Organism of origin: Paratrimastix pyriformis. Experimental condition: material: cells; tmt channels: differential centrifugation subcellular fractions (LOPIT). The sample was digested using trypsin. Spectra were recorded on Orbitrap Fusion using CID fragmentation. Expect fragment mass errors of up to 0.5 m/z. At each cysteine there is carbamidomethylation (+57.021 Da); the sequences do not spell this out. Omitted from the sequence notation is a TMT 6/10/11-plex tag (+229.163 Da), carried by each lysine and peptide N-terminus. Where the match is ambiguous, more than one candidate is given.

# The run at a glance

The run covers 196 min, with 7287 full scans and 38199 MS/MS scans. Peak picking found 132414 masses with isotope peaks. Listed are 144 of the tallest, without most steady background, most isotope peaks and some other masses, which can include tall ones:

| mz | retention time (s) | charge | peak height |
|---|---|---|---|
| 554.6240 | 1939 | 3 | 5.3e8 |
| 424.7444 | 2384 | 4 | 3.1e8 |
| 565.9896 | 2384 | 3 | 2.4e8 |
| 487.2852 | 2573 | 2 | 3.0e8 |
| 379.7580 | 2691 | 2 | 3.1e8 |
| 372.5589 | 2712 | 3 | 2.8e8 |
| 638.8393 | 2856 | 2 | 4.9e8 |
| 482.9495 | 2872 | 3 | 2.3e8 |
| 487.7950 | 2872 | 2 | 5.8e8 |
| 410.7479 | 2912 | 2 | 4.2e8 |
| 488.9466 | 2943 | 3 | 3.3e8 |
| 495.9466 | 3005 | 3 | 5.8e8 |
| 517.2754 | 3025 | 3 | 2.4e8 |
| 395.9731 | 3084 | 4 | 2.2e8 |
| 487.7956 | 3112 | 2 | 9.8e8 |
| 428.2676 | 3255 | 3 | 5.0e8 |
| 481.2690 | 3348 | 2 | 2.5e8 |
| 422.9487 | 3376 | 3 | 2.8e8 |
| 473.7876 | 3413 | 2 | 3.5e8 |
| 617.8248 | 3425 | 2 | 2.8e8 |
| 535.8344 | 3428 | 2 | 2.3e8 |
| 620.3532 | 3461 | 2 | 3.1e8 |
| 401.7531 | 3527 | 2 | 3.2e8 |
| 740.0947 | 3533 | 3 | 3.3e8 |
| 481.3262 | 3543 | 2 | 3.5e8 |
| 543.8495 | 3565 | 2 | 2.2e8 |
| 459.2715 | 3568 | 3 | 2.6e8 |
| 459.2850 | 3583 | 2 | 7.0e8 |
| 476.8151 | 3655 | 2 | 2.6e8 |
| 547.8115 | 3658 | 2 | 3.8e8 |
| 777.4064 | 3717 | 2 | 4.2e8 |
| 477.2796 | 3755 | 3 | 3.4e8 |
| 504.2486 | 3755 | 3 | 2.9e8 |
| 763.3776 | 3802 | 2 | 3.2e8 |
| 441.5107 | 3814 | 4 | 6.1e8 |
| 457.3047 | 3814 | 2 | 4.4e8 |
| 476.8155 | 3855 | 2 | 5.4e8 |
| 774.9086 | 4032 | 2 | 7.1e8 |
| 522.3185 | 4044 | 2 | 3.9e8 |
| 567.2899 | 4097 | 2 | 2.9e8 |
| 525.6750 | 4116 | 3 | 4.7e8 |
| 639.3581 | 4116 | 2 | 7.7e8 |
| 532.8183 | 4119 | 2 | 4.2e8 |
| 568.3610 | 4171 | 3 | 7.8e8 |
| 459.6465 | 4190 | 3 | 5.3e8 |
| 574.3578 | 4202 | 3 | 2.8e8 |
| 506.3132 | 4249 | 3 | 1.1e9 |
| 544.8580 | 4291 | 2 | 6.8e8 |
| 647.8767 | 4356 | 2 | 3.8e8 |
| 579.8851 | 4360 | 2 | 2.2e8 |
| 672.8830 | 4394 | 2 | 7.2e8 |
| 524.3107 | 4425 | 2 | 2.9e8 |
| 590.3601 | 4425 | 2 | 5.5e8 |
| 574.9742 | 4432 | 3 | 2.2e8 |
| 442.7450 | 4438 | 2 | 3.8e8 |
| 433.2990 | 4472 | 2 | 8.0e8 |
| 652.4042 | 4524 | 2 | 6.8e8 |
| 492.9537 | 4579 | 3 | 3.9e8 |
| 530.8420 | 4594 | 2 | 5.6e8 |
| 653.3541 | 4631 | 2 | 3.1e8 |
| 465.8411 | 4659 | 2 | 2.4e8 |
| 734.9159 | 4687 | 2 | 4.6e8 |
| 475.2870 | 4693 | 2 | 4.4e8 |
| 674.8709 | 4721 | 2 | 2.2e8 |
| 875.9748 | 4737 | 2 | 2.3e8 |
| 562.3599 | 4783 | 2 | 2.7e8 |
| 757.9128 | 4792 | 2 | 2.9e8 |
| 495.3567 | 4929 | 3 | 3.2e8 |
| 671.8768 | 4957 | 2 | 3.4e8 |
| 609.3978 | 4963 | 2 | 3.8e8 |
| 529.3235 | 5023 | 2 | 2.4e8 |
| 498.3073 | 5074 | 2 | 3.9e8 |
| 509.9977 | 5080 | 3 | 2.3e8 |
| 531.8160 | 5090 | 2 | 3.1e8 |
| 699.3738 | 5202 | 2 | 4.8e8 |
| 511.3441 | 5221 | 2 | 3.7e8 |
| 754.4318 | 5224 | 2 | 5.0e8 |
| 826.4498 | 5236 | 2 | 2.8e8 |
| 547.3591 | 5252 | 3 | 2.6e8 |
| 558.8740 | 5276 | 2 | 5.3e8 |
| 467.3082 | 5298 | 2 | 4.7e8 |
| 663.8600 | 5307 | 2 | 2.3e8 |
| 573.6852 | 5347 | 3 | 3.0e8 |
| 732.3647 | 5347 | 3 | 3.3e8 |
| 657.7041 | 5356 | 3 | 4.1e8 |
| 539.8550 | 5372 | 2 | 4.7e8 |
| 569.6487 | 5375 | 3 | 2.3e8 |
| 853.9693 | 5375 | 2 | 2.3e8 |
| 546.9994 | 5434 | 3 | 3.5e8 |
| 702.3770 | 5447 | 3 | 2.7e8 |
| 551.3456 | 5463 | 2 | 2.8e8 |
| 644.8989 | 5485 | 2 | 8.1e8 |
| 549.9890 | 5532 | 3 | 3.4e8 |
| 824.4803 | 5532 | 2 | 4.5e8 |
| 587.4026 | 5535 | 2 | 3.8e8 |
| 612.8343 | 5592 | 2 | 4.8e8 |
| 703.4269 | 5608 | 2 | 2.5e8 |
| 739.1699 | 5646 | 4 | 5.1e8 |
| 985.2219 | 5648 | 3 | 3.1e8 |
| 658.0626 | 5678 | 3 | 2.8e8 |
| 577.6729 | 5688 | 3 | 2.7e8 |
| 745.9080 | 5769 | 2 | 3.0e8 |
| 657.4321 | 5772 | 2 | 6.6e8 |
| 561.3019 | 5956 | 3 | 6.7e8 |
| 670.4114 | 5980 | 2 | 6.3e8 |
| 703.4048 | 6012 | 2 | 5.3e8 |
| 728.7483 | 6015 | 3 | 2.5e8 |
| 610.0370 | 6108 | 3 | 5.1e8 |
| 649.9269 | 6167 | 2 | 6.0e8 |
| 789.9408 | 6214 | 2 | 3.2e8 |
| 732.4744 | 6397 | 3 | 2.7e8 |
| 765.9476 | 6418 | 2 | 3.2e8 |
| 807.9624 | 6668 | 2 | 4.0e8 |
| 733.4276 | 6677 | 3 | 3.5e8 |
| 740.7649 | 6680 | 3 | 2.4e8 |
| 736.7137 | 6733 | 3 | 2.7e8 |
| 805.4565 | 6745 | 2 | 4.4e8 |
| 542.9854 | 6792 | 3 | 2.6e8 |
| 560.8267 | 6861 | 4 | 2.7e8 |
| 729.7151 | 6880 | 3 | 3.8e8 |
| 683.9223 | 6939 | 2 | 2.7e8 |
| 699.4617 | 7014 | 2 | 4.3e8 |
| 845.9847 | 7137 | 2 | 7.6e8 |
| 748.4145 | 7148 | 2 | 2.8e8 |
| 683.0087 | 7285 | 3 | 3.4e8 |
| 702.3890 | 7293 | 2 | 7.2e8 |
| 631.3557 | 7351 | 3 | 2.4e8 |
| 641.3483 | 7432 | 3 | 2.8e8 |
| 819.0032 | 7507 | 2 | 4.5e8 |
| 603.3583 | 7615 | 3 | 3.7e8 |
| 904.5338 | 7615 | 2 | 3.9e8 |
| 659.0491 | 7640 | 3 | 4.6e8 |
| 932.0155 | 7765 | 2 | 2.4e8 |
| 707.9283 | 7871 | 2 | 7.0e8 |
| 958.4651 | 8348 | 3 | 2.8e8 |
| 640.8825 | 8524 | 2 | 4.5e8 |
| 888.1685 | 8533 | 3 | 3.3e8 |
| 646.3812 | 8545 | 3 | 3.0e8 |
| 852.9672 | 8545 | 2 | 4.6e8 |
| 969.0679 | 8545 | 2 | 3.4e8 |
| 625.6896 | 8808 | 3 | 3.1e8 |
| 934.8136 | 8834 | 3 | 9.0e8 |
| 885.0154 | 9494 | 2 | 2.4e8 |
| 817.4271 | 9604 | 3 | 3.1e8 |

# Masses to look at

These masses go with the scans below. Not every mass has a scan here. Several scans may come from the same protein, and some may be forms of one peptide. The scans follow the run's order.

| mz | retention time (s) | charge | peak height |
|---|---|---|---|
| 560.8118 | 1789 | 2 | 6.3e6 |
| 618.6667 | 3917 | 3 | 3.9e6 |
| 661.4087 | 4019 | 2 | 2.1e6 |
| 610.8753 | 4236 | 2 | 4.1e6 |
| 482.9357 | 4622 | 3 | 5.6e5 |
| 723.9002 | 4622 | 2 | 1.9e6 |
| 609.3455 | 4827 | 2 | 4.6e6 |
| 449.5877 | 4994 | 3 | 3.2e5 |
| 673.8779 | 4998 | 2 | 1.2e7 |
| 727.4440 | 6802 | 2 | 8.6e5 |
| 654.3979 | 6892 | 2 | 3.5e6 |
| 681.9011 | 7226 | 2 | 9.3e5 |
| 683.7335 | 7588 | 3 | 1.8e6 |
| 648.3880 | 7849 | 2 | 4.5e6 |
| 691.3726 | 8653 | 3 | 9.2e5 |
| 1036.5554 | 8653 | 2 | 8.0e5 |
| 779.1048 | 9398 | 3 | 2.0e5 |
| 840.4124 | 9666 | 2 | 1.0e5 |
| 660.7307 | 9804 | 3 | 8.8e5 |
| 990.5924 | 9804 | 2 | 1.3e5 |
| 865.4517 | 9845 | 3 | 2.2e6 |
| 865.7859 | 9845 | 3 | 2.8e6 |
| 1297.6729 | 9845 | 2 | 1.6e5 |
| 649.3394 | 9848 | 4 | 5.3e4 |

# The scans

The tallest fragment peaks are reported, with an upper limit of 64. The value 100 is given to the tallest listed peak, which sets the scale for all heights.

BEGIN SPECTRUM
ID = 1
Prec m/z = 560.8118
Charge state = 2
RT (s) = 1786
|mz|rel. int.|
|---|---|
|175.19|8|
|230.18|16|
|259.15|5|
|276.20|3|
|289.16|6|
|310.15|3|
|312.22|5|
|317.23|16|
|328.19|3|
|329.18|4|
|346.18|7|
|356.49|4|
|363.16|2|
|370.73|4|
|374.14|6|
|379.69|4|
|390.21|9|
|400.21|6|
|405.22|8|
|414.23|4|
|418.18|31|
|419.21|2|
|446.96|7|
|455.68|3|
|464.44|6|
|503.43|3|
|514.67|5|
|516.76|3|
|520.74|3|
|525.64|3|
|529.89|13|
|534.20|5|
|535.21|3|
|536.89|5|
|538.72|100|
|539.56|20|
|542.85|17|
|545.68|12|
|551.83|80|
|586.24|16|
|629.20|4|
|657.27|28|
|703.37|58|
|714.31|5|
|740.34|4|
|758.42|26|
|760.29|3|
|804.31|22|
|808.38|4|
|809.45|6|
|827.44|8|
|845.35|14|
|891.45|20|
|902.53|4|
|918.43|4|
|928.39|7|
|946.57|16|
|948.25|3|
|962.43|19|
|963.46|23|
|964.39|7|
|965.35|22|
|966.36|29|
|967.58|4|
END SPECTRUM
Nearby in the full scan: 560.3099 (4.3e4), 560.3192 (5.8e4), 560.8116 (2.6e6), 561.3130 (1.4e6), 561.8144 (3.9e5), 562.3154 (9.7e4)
Best match: STPAATSTR, secure, 99%
From: Histone H1/5 (PAPYR_8707, A0ABQ8UA44)
Fragment matches:
ion	m/z
y_1	175.19
y_2	276.20
a_1	289.16
b_1	317.23
y_3-17	346.18
y_3	363.16
a_2	390.21
b_2-18	400.21
b_2	418.18
b_2 isotope	419.21
precursor-18^2	551.83
b_4	586.24
b_5	657.27
y_7	703.37
b_6-18	740.34
b_6	758.42
y_8	804.31
b_7-18	827.44
b_7	845.35
b_8-18	928.39
b_8	946.57

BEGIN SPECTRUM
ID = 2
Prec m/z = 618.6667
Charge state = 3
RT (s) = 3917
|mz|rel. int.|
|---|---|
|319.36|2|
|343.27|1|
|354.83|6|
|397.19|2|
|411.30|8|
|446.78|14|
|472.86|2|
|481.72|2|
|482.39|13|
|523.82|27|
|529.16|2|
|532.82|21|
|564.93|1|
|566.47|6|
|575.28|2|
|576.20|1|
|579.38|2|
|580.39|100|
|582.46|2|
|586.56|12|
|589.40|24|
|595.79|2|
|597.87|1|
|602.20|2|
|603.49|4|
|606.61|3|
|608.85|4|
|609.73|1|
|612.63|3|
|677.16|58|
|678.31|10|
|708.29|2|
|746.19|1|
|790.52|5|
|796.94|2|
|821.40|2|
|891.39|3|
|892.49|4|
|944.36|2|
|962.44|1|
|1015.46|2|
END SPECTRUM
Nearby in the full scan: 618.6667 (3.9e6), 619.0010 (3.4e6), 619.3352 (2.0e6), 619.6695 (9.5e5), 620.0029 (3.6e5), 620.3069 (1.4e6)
Best match: HQAAALAATLGPCTSR, secure, 99%
From: Phosphatidylserine synthase (PAPYR_789, A0ABQ8UYB4)
Fragment matches:
ion	m/z
b_5^2	354.83
b_6^2	411.30
b_8^2	482.39
b_9-18^2	523.82
b_9^2	532.82
b_3	566.47
b_10-18^2	580.39
b_10^2	589.40
b_11-18^2	608.85
precursor-18^3	612.63
y_6	677.16
y_6 isotope	678.31
y_7	790.52
b_6	821.40
y_8	891.39
b_7	892.49
y_9-18	944.36
y_9	962.44

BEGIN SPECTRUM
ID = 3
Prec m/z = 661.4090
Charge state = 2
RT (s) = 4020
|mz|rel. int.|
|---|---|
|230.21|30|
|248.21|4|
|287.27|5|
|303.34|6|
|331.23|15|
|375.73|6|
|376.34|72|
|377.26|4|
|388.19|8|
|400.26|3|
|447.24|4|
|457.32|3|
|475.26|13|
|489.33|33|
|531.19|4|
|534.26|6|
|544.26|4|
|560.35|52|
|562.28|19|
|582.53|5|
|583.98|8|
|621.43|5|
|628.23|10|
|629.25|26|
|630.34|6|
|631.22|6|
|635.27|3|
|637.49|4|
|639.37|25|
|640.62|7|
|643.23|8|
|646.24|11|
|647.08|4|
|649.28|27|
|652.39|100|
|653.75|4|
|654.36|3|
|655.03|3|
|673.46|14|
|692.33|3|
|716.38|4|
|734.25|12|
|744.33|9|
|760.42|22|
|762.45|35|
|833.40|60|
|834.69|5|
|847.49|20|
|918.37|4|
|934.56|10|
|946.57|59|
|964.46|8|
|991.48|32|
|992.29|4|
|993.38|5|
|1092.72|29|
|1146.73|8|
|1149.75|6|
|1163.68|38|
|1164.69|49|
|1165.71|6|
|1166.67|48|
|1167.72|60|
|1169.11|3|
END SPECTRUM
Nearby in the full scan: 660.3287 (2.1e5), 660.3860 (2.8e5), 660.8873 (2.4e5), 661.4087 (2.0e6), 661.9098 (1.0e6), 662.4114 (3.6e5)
Best match: TGSSSIAIK, secure, 99%
From: Histone H1/5 (PAPYR_8707, A0ABQ8UA44)
Fragment matches:
ion	m/z
a_1	303.34
b_1	331.23
y_1	376.34
y_1 isotope	377.26
b_2	388.19
a_3	447.24
b_3-18	457.32
b_3	475.26
y_2	489.33
a_4	534.26
b_4-18	544.26
y_3	560.35
b_4	562.28
b_5-18	631.22
b_5	649.28
precursor-18^2	652.39
y_4	673.46
b_6-18	744.33
y_5	760.42
b_6	762.45
b_7	833.40
y_6	847.49
y_7	934.56
b_8	946.57
y_8	991.48
y_8 isotope	992.29

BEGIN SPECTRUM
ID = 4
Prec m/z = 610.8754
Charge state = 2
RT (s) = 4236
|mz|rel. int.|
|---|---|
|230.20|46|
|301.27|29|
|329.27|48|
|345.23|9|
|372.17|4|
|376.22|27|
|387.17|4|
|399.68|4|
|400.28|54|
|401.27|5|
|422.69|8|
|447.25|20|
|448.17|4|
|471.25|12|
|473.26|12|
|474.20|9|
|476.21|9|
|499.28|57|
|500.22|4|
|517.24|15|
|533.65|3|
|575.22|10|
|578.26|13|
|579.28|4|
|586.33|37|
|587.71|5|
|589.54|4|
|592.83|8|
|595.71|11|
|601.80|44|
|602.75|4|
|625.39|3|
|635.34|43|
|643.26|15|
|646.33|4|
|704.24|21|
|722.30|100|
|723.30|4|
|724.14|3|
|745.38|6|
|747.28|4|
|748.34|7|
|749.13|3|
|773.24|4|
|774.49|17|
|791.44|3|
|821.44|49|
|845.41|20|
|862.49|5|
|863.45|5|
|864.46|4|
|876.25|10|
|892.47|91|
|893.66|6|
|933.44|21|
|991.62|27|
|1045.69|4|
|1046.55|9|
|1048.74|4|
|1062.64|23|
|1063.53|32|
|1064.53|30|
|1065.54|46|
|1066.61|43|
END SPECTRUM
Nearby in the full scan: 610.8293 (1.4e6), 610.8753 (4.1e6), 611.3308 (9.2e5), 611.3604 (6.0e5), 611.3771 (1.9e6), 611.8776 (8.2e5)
Best match: VAVSGMAK, secure, 99%
From: CAMK protein kinase (PAPYR_6893, A0ABQ8UIU9)
Fragment matches:
ion	m/z
a_1	301.27
b_1	329.27
a_2	372.17
y_1	376.22
b_2	400.28
b_2 isotope	401.27
y_2	447.25
y_2 isotope	448.17
a_3	471.25
b_3	499.28
b_3 isotope	500.22
y_3	578.26
y_3 isotope	579.28
b_4	586.33
precursor-18^2	601.80
b_5-18	625.39
y_4	635.34
b_5	643.26
y_5	722.30
y_5 isotope	723.30
b_6	774.49
y_6	821.44
b_7	845.41
y_7	892.47
y_7 isotope	893.66

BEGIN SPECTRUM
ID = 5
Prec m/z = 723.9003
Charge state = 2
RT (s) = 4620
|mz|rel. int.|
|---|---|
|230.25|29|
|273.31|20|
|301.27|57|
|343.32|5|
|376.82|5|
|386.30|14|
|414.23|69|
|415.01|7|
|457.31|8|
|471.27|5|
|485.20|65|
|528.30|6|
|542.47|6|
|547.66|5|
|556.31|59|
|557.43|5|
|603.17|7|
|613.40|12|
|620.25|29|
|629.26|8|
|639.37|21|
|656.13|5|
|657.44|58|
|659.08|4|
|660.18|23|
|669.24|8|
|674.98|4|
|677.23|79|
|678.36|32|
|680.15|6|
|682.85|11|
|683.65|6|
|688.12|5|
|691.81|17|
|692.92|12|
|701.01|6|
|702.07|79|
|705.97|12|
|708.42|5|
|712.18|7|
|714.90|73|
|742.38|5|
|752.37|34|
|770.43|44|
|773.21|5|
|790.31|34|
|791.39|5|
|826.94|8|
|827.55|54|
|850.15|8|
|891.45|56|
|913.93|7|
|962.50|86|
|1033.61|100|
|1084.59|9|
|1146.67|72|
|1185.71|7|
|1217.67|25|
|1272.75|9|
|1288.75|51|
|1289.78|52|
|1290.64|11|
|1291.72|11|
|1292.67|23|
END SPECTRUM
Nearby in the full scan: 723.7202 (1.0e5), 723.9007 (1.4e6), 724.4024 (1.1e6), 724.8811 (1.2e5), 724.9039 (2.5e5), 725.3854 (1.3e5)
Compared with scan 2, this peptide measures about 407.19 Da lighter. The peaks in common include scan 2's y_6, y_7, y_8 and y_9. Moved by the same mass: scan 2's b_6 to 414.23 (b_2 here), b_7 to 485.20 (b_3 here).
Best match: ALAATLGPCTSR, secure, 99%
From: Phosphatidylserine synthase (PAPYR_789, A0ABQ8UYB4)
Fragment matches:
ion	m/z
a_1	273.31
b_1	301.27
a_2	386.30
b_2	414.23
a_3	457.31
b_3	485.20
a_4	528.30
b_4	556.31
b_4 isotope	557.43
y_5-17	603.17
y_5	620.25
a_5	629.26
b_5-18	639.37
b_5	657.44
y_6-17	660.18
y_6	677.23
y_6 isotope	678.36
precursor-18^2	714.90
b_6	770.43
y_7-17	773.21
y_7	790.31
y_7 isotope	791.39
b_7	827.55
y_8	891.45
y_9	962.50
y_10	1033.61
b_9	1084.59
y_11	1146.67
b_10	1185.71
b_11	1272.75

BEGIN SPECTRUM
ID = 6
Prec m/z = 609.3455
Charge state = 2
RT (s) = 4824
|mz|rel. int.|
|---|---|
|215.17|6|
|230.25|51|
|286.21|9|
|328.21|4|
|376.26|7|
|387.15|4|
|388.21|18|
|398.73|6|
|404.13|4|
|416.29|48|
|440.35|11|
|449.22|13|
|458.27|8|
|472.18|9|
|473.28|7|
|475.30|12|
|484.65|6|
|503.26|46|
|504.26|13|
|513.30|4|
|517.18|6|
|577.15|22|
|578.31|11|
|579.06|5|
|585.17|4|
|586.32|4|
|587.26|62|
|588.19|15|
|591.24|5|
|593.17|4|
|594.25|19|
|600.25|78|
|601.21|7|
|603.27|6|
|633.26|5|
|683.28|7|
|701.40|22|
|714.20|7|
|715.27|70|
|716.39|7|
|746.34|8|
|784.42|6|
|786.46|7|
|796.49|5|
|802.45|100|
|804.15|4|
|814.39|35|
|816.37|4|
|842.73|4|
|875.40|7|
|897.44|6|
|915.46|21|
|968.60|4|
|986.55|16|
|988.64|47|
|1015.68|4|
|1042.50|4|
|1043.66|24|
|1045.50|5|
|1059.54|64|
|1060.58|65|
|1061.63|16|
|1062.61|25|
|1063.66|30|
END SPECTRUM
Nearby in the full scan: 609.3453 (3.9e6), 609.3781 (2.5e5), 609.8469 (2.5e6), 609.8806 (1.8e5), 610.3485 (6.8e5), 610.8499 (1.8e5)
Best match: WSPTLTAGR, secure, 99%
From: Phosphatidylserine synthase (PAPYR_789, A0ABQ8UYB4)
Fragment matches:
ion	m/z
y_2-17	215.17
y_3-17	286.21
y_4-17	387.15
a_1	388.21
y_4	404.13
b_1	416.29
a_2	475.30
b_2	503.26
b_2 isotope	504.26
b_4-18	683.28
b_4	701.40
y_7	715.27
y_7 isotope	716.39
y_8-18	784.42
a_5	786.46
b_5-18	796.49
y_8	802.45
b_5	814.39
b_6-18	897.44
b_6	915.46
b_7-18	968.60
b_7	986.55
b_8	1043.66

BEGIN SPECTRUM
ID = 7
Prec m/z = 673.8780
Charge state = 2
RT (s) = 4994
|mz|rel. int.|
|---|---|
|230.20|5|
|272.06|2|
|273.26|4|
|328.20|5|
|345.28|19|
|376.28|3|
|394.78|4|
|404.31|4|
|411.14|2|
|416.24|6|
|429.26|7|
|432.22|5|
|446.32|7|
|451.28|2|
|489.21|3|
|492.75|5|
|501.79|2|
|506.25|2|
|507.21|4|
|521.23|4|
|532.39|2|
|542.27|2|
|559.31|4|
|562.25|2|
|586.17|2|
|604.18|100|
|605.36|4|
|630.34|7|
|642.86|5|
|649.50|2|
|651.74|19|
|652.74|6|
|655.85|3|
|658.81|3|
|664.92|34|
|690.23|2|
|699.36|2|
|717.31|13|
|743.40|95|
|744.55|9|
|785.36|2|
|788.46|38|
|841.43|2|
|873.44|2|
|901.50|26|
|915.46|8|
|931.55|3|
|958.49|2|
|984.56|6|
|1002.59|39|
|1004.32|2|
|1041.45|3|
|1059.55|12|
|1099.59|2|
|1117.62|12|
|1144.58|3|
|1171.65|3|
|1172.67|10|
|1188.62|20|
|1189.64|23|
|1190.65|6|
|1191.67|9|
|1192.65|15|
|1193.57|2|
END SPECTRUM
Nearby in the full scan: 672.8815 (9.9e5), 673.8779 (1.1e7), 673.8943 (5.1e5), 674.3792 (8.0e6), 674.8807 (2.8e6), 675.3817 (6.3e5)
Best match: DSGDIAITGIR, secure, 99%
From: Phosphoenolpyruvate synthase (PAPYR_4455, A0ABQ8UQ76)
Fragment matches:
ion	m/z
y_3-17	328.20
y_3 or b_1	345.28
a_2	404.31
y_4-17	429.26
b_2	432.22
y_4	446.32
b_3	489.21
y_10^2	501.79
y_5-17	542.27
y_5	559.31
b_4	604.18
b_4 isotope	605.36
y_6	630.34
precursor-18^2	664.92
b_5-18	699.36
b_5	717.31
y_7	743.40
y_7 isotope	744.55
b_6	788.46
y_8-17	841.43
b_7	901.50
y_9	915.46
y_10	1002.59
b_9	1059.55
b_10	1172.67

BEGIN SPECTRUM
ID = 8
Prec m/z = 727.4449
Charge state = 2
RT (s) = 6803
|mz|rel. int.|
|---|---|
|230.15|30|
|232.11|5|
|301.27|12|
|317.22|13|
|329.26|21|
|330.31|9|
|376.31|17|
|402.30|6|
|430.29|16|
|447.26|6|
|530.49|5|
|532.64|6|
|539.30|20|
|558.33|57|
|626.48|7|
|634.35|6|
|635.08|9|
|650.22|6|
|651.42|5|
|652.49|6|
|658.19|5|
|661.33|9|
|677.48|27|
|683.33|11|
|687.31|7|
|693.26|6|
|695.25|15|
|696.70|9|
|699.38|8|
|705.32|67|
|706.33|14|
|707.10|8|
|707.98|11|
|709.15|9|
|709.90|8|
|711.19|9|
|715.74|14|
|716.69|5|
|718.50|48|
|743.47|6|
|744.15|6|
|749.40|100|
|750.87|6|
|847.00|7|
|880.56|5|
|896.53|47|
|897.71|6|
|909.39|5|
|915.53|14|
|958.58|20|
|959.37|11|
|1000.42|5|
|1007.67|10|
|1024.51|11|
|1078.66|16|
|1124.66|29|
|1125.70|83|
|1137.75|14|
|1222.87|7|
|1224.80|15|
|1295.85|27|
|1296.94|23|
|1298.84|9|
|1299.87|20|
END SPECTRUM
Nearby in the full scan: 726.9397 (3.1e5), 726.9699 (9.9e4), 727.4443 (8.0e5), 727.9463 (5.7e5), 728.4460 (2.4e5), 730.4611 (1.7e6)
Best match: SLQFPLYK, secure, 99%
From: EGF-like domain-containing protein (PAPYR_3541, A0ABQ8ULU9)
Fragment matches:
ion	m/z
b_1	317.22
y_1	376.31
a_2	402.30
b_2	430.29
a_3	530.49
y_2	539.30
b_3	558.33
y_3-18	634.35
y_3	652.49
b_4-18	687.31
b_4	705.32
b_4 isotope	706.33
precursor-18^2	718.50
y_4	749.40
y_5	896.53
y_5 isotope	897.71
b_6	915.53
y_6	1024.51
b_7	1078.66
y_7	1137.75

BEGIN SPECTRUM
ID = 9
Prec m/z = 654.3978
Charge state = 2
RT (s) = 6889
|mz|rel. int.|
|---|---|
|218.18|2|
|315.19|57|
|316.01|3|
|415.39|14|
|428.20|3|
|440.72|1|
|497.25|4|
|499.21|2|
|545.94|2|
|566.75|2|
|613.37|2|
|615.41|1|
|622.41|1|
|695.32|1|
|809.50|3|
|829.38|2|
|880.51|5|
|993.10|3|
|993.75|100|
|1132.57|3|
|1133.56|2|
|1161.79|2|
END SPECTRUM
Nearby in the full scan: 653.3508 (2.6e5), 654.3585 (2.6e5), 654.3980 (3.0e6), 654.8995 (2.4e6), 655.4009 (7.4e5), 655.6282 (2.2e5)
Best match: ALQAPVAIPAQ, secure, 99%
From: Phosphatidylserine synthase (PAPYR_789, A0ABQ8UYB4)
Fragment matches:
ion	m/z
y_2	218.18
y_3	315.19
y_4	428.20
b_4	613.37
b_6	809.50
b_7	880.51
b_8	993.75
b_10	1161.79

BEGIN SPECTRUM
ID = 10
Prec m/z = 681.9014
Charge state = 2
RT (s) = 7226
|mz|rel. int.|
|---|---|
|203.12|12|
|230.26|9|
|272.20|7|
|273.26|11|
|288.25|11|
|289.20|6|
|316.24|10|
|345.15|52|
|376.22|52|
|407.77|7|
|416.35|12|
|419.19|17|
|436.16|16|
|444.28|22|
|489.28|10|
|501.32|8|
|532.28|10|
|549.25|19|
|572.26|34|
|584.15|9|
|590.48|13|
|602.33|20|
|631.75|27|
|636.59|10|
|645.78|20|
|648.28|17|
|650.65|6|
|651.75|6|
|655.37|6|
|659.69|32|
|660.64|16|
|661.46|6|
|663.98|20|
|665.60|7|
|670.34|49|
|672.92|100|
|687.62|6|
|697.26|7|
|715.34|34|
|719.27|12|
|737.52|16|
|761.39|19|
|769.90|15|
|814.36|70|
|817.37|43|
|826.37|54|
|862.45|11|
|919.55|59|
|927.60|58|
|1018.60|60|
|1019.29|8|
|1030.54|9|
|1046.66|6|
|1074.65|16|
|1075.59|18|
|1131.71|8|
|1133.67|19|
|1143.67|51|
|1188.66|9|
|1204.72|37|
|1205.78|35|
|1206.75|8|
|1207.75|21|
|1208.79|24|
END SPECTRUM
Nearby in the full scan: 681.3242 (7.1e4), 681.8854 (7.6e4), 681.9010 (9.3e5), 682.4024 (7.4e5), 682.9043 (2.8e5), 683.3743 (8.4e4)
Best match: DVGTLVLFGGR, secure, 99%
From: EGF-like domain-containing protein (PAPYR_3541, A0ABQ8ULU9)
Fragment matches:
ion	m/z
y_3-17	272.20
y_3	289.20
b_1	345.15
a_2	416.35
y_4-17	419.19
y_4	436.16
b_2	444.28
b_3	501.32
y_5-17	532.28
y_5	549.25
b_4	602.33
y_6	648.28
precursor-18^2	672.92
b_5-18	697.26
b_5	715.34
y_7	761.39
b_6	814.36
y_8	862.45
y_9	919.55
b_7	927.60
y_10	1018.60
a_8	1046.66
b_8	1074.65
b_9	1131.71
b_10	1188.66

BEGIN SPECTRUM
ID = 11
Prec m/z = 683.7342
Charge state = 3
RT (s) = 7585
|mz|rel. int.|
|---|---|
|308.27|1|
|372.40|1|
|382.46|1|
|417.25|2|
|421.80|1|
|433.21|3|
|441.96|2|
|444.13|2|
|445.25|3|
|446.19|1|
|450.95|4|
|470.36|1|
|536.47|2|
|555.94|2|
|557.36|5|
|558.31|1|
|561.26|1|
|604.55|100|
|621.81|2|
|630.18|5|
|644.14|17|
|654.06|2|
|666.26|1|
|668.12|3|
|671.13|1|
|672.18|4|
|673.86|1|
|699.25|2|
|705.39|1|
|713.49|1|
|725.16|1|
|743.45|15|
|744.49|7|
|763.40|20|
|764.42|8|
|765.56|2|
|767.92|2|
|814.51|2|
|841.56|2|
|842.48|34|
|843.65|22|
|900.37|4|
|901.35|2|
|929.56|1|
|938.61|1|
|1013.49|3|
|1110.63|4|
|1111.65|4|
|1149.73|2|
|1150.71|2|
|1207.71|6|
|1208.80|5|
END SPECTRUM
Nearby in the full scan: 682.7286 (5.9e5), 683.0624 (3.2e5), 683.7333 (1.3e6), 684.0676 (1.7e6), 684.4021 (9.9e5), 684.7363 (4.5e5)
Best match: TLLWVPPLHPLNTYR, secure, 99%
From: Phosphatidylserine synthase (PAPYR_789, A0ABQ8UYB4)
Fragment matches:
ion	m/z
b_2	444.13
y_7^2	450.95
b_3	557.36
b_3 isotope	558.31
y_10^2	604.55
b_9^2	644.14
b_4	743.45
b_4 isotope	744.49
y_6	763.40
y_6 isotope	764.42
b_5	842.48
b_5 isotope	843.65
y_7	900.37
y_7 isotope	901.35
y_8	1013.49
y_9	1110.63
b_8	1149.73
y_10	1207.71
y_10 isotope	1208.80

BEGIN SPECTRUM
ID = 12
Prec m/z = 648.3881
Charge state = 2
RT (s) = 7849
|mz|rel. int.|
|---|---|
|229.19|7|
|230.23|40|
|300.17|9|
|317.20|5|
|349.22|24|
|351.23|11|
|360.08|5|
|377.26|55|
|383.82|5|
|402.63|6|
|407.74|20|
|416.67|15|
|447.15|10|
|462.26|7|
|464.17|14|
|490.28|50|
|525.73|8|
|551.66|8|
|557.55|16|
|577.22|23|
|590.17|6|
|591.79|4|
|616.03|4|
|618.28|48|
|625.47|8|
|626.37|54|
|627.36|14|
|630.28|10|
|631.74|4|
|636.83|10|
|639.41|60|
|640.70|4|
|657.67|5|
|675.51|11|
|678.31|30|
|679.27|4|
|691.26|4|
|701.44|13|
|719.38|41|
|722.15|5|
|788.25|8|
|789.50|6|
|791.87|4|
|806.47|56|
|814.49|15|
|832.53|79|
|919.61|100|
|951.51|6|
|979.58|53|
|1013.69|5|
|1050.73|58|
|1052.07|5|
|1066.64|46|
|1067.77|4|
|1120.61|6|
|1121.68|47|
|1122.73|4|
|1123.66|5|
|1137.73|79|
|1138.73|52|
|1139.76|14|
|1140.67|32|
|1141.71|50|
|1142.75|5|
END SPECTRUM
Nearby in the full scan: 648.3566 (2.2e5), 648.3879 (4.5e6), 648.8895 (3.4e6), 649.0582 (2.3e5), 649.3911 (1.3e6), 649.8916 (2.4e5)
Best match: FLQTLFAAR, secure, 99%
From: Phosphoenolpyruvate synthase (PAPYR_4455, A0ABQ8UQ76)
Fragment matches:
ion	m/z
y_2-17	229.19
y_3-17	300.17
y_3	317.20
a_1	349.22
b_1	377.26
y_4-17	447.15
a_2	462.26
y_4	464.17
b_2	490.28
y_5	577.22
b_3	618.28
precursor-18^2	639.41
y_6	678.31
y_6 isotope	679.27
b_4-18	701.44
b_4	719.38
y_7-17	789.50
y_7	806.47
b_5-18	814.49
b_5	832.53
y_8	919.61
a_6	951.51
b_6	979.58
b_7	1050.73
b_8	1121.68
b_8 isotope	1122.73

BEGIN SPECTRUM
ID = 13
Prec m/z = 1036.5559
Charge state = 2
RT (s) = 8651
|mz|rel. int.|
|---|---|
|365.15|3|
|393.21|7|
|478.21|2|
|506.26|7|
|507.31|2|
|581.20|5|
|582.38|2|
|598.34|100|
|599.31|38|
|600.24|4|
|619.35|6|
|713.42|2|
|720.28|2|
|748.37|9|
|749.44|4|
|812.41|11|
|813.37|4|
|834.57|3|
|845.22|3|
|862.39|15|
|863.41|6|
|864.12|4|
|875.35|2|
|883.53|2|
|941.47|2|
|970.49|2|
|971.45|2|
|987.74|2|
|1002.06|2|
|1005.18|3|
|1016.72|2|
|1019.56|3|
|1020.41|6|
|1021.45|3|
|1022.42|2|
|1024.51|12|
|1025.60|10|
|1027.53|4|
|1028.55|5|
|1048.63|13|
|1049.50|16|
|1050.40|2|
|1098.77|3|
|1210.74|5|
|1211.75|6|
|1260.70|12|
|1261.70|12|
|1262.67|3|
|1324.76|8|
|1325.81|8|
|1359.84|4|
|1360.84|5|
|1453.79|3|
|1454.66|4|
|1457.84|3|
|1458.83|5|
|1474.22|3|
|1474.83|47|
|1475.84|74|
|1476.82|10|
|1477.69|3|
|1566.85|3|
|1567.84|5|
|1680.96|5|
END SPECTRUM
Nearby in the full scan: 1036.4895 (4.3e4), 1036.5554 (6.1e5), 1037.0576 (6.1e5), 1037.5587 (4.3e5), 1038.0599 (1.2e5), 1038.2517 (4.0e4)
Best match: YILENWPDVDPNVLR, secure, 99%
From: Histone H1/5 (PAPYR_8707, A0ABQ8UA44)
Fragment matches:
ion	m/z
a_1	365.15
b_1	393.21
a_2	478.21
b_2	506.26
b_2 isotope	507.31
y_5	598.34
y_5 isotope	599.31
b_3	619.35
y_6	713.42
a_4	720.28
b_4	748.37
b_4 isotope	749.44
y_7	812.41
y_7 isotope	813.37
a_5	834.57
b_5	862.39
b_5 isotope	863.41
a_6	1020.41
y_9	1024.51
y_9 isotope	1025.60
precursor-18^2	1027.53
b_6	1048.63
y_10	1210.74
b_8	1260.70
b_8 isotope	1261.70
y_11	1324.76
y_11 isotope	1325.81
b_9	1359.84
y_12	1453.79
b_10-17	1457.84
b_10	1474.83
y_13	1566.85

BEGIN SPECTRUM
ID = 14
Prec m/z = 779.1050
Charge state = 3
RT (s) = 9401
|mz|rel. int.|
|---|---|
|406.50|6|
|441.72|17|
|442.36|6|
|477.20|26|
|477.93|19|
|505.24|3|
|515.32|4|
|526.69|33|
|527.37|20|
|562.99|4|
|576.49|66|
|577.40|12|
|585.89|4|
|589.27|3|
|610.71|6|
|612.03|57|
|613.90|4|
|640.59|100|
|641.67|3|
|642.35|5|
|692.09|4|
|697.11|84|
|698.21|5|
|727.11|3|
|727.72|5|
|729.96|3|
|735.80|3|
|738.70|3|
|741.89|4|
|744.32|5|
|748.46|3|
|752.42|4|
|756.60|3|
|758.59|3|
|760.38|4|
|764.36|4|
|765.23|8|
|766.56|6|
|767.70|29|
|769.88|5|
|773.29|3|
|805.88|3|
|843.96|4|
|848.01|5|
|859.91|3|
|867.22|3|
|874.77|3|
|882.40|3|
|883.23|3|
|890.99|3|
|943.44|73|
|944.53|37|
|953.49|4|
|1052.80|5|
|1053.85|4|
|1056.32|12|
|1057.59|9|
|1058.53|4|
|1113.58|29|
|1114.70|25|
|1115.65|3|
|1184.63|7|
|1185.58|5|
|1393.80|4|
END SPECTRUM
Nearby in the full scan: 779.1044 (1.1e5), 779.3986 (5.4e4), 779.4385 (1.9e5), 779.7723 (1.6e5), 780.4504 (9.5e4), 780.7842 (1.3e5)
Best match: TALPQAAAVVAGLPWADLEGR, secure, 99%
From: CAMK protein kinase (PAPYR_6893, A0ABQ8UIU9)
Fragment matches:
ion	m/z
b_7^2	441.72
b_8^2	477.20
b_3	515.32
b_10^2	576.49
y_5	589.27
b_11^2	612.03
b_12^2	640.59
y_13^2	692.09
b_13^2	697.11
y_8	943.44
y_8 isotope	944.53
b_8	953.49
y_10	1113.58
y_10 isotope	1114.70
y_11	1184.63
y_11 isotope	1185.58

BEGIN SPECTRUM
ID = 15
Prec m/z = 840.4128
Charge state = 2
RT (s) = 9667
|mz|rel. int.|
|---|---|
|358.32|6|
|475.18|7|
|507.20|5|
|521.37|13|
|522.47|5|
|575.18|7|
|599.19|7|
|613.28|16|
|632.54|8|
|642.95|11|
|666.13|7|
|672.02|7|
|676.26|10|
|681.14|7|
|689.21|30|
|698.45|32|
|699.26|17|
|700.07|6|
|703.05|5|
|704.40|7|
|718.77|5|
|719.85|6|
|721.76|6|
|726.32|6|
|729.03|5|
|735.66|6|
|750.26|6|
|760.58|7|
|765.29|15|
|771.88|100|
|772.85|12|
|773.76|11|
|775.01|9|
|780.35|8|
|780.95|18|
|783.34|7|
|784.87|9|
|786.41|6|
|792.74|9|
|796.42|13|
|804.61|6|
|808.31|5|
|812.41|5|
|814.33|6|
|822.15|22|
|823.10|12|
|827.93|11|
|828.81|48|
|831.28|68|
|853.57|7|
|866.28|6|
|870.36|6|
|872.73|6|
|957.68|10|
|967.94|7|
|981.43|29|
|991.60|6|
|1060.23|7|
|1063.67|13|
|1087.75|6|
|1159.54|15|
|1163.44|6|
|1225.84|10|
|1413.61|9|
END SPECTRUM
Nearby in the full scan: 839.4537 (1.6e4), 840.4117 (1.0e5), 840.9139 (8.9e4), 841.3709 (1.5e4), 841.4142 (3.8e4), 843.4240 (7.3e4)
Best match: QYPFTDPFSTFT, secure, 99%
From: CAMK protein kinase (PAPYR_6893, A0ABQ8UIU9)
Fragment matches:
ion	m/z
b_1	358.32
b_2	521.37
b_2 isotope	522.47
y_6-18	681.14
b_4	765.29
y_7-18	796.42
y_7	814.33
precursor-18^2	831.28
b_5	866.28
b_6	981.43
y_10	1159.54
b_10	1413.61

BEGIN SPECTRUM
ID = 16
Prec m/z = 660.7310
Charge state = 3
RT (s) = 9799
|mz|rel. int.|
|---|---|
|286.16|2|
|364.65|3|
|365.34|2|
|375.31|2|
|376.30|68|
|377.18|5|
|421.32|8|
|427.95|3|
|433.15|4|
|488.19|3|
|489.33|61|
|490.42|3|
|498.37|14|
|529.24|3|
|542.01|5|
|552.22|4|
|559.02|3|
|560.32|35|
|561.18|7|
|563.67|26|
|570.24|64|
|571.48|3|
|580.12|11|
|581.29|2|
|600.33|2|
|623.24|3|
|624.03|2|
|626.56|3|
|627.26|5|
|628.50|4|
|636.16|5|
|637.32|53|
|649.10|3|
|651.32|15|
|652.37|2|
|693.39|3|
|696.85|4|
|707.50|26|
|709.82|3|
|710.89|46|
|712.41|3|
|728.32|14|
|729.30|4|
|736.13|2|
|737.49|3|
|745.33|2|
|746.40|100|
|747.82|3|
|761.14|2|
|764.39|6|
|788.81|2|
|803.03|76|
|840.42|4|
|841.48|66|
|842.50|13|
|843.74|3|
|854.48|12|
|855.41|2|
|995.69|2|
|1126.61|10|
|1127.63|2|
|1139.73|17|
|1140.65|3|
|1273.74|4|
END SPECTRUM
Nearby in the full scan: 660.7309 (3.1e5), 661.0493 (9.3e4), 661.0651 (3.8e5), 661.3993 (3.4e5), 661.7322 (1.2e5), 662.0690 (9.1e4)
Best match: VSIAQIPGMFFAIK, secure, 99%
From: CAMK protein kinase (PAPYR_6893, A0ABQ8UIU9)
Fragment matches:
ion	m/z
y_1	376.30
y_1 isotope	377.18
y_2	489.33
y_2 isotope	490.42
b_8^2	498.37
b_3	529.24
y_3	560.32
y_3 isotope	561.18
b_9^2	563.67
y_8^2	570.24
b_4	600.33
b_10^2	637.32
y_4	707.50
b_11^2	710.89
b_5	728.32
b_5 isotope	729.30
b_12^2	746.40
b_13^2	803.03
b_6	841.48
b_6 isotope	842.50
y_5	854.48
y_5 isotope	855.41
b_8	995.69
b_9	1126.61
b_9 isotope	1127.63
y_8	1139.73
y_8 isotope	1140.65
b_10	1273.74

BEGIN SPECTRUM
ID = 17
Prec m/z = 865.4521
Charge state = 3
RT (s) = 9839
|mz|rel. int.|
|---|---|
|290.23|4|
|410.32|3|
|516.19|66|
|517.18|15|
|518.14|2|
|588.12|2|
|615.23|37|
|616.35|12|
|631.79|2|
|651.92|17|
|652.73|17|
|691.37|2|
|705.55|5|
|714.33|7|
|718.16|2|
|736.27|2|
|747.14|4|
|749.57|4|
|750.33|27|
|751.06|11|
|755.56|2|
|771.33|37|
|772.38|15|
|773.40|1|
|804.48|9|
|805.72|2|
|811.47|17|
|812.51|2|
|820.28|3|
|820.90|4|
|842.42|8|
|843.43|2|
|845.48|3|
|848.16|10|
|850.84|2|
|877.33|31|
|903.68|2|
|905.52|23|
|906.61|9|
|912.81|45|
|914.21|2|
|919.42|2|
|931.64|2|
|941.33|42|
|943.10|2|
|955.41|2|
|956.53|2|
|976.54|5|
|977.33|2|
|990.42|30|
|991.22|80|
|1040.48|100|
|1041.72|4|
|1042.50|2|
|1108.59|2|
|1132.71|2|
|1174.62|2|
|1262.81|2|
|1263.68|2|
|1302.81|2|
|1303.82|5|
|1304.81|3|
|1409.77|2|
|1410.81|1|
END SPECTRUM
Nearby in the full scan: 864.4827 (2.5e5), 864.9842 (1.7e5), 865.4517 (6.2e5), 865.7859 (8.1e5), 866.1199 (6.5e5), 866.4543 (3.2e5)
Best match: LYGGALTPEMFTELAGVVPEDR, secure, 99%
From: Replication factor C subunit 4 (PAPYR_287, A0ABQ8UX50)
Fragment matches:
ion	m/z
y_2	290.23
y_4	516.19
y_4 isotope	517.18
y_5	615.23
y_5 isotope	616.35
b_5	691.37
b_11^2	705.55
y_6	714.33
y_7	771.33
y_7 isotope	772.38
b_6	804.48
b_13-18^2	811.47
b_13^2	820.90
y_8	842.42
y_8 isotope	843.43
y_15^2	845.48
b_14^2	877.33
b_7	905.52
b_7 isotope	906.61
b_15^2	912.81
b_16^2	941.33
b_17^2	990.42
b_18^2	1040.48
b_10	1262.81
b_10 isotope	1263.68
b_11	1409.77
b_11 isotope	1410.81

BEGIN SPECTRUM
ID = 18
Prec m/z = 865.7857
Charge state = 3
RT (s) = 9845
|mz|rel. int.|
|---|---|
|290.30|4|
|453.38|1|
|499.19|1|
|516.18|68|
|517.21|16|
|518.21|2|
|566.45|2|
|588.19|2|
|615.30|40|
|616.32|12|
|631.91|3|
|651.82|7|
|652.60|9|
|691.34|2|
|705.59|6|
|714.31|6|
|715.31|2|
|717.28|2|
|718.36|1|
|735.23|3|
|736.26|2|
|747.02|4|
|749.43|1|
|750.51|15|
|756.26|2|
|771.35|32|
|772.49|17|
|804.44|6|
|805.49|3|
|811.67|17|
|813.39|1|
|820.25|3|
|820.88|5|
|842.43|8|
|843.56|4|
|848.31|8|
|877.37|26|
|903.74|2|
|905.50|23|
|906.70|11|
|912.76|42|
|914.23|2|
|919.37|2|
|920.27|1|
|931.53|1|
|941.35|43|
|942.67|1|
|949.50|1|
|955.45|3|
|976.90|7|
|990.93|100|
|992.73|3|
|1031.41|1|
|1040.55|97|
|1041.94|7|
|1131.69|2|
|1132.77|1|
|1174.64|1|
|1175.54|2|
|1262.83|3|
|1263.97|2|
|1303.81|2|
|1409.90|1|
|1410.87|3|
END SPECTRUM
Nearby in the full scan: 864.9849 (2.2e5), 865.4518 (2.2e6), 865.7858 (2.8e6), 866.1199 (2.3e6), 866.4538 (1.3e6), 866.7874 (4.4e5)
Best match: LYGGALTPEMFTELAGVVPEDR isolated at M+1, secure, 99%
From: Replication factor C subunit 4 (PAPYR_287, A0ABQ8UX50)
Fragment matches:
ion	m/z
y_4	516.18
y_4 isotope	517.21
y_5	615.30
y_5 isotope	616.32
b_5	691.34
b_11^2	705.59
y_6	714.31
y_6 isotope	715.31
b_12-18^2	747.02
y_7	771.35
y_7 isotope	772.49
b_6	804.44
b_6 isotope	805.49
b_13-18^2	811.67
b_13^2	820.88
y_8	842.43
y_8 isotope	843.56
b_14^2	877.37
b_7	905.50
b_7 isotope	906.70
b_15^2	912.76
b_16^2	941.35
y_9	955.45
b_17^2	990.93
b_18^2	1040.55

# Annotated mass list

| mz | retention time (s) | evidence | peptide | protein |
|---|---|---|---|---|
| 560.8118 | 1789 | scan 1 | STPAATSTR | Histone H1/5 (A0ABQ8UA44) |
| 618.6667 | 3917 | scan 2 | HQAAALAATLGPCTSR | Phosphatidylserine synthase (A0ABQ8UYB4) |
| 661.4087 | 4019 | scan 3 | TGSSSIAIK | Histone H1/5 (A0ABQ8UA44) |
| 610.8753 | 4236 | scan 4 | VAVSGMAK | CAMK protein kinase (A0ABQ8UIU9) |
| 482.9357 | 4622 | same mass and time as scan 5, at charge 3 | ALAATLGPCTSR | Phosphatidylserine synthase (A0ABQ8UYB4) |
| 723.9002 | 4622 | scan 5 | ALAATLGPCTSR | Phosphatidylserine synthase (A0ABQ8UYB4) |
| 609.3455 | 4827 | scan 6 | WSPTLTAGR | Phosphatidylserine synthase (A0ABQ8UYB4) |
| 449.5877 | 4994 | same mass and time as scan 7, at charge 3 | DSGDIAITGIR | Phosphoenolpyruvate synthase (A0ABQ8UQ76) |
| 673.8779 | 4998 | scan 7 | DSGDIAITGIR | Phosphoenolpyruvate synthase (A0ABQ8UQ76) |
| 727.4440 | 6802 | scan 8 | SLQFPLYK | EGF-like domain-containing protein (A0ABQ8ULU9) |
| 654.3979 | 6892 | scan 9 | ALQAPVAIPAQ | Phosphatidylserine synthase (A0ABQ8UYB4) |
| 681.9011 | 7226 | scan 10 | DVGTLVLFGGR | EGF-like domain-containing protein (A0ABQ8ULU9) |
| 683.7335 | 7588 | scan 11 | TLLWVPPLHPLNTYR | Phosphatidylserine synthase (A0ABQ8UYB4) |
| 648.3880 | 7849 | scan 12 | FLQTLFAAR | Phosphoenolpyruvate synthase (A0ABQ8UQ76) |
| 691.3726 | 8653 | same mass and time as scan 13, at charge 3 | YILENWPDVDPNVLR | Histone H1/5 (A0ABQ8UA44) |
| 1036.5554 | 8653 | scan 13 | YILENWPDVDPNVLR | Histone H1/5 (A0ABQ8UA44) |
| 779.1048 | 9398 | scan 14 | TALPQAAAVVAGLPWADLEGR | CAMK protein kinase (A0ABQ8UIU9) |
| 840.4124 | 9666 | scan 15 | QYPFTDPFSTFT | CAMK protein kinase (A0ABQ8UIU9) |
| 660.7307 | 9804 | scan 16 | VSIAQIPGMFFAIK | CAMK protein kinase (A0ABQ8UIU9) |
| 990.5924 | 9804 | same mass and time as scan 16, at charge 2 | VSIAQIPGMFFAIK | CAMK protein kinase (A0ABQ8UIU9) |
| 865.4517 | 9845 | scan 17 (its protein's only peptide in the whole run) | LYGGALTPEMFTELAGVVPEDR | Replication factor C subunit 4 (A0ABQ8UX50) (rests on one peptide) |
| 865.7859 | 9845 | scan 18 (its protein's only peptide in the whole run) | LYGGALTPEMFTELAGVVPEDR isolated at M+1 | Replication factor C subunit 4 (A0ABQ8UX50) (rests on one peptide) |
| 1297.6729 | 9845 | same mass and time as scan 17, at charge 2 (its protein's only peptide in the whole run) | LYGGALTPEMFTELAGVVPEDR | Replication factor C subunit 4 (A0ABQ8UX50) (rests on one peptide) |
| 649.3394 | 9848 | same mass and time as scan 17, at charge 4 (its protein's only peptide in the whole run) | LYGGALTPEMFTELAGVVPEDR | Replication factor C subunit 4 (A0ABQ8UX50) (rests on one peptide) |

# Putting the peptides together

- Scans 1, 3 and 13: 3 peptides of Histone H1/5 (PAPYR_8707, A0ABQ8UA44). These scans cover residues 70-78, 80-94 and 228-236 of its 260 residues.
- Scans 2, 5, 6, 9 and 11: 5 peptides of Phosphatidylserine synthase (PAPYR_789, A0ABQ8UYB4). These scans cover residues 269-284, 330-338, 361-375 and 478-488 of its 488 residues.
- Scans 4, 14, 15 and 16: 4 peptides of CAMK protein kinase (PAPYR_6893, A0ABQ8UIU9). These scans cover residues 1332-1345, 1453-1460 and 1507-1538 of its 1679 residues.
- Scans 7 and 12: 2 peptides of Phosphoenolpyruvate synthase (PAPYR_4455, A0ABQ8UQ76). These scans cover residues 1216-1226 and 1255-1263 of its 1791 residues.
- Scans 8 and 10: 2 peptides of EGF-like domain-containing protein (PAPYR_3541, A0ABQ8ULU9). These scans cover residues 66-73 and 140-150 of its 572 residues.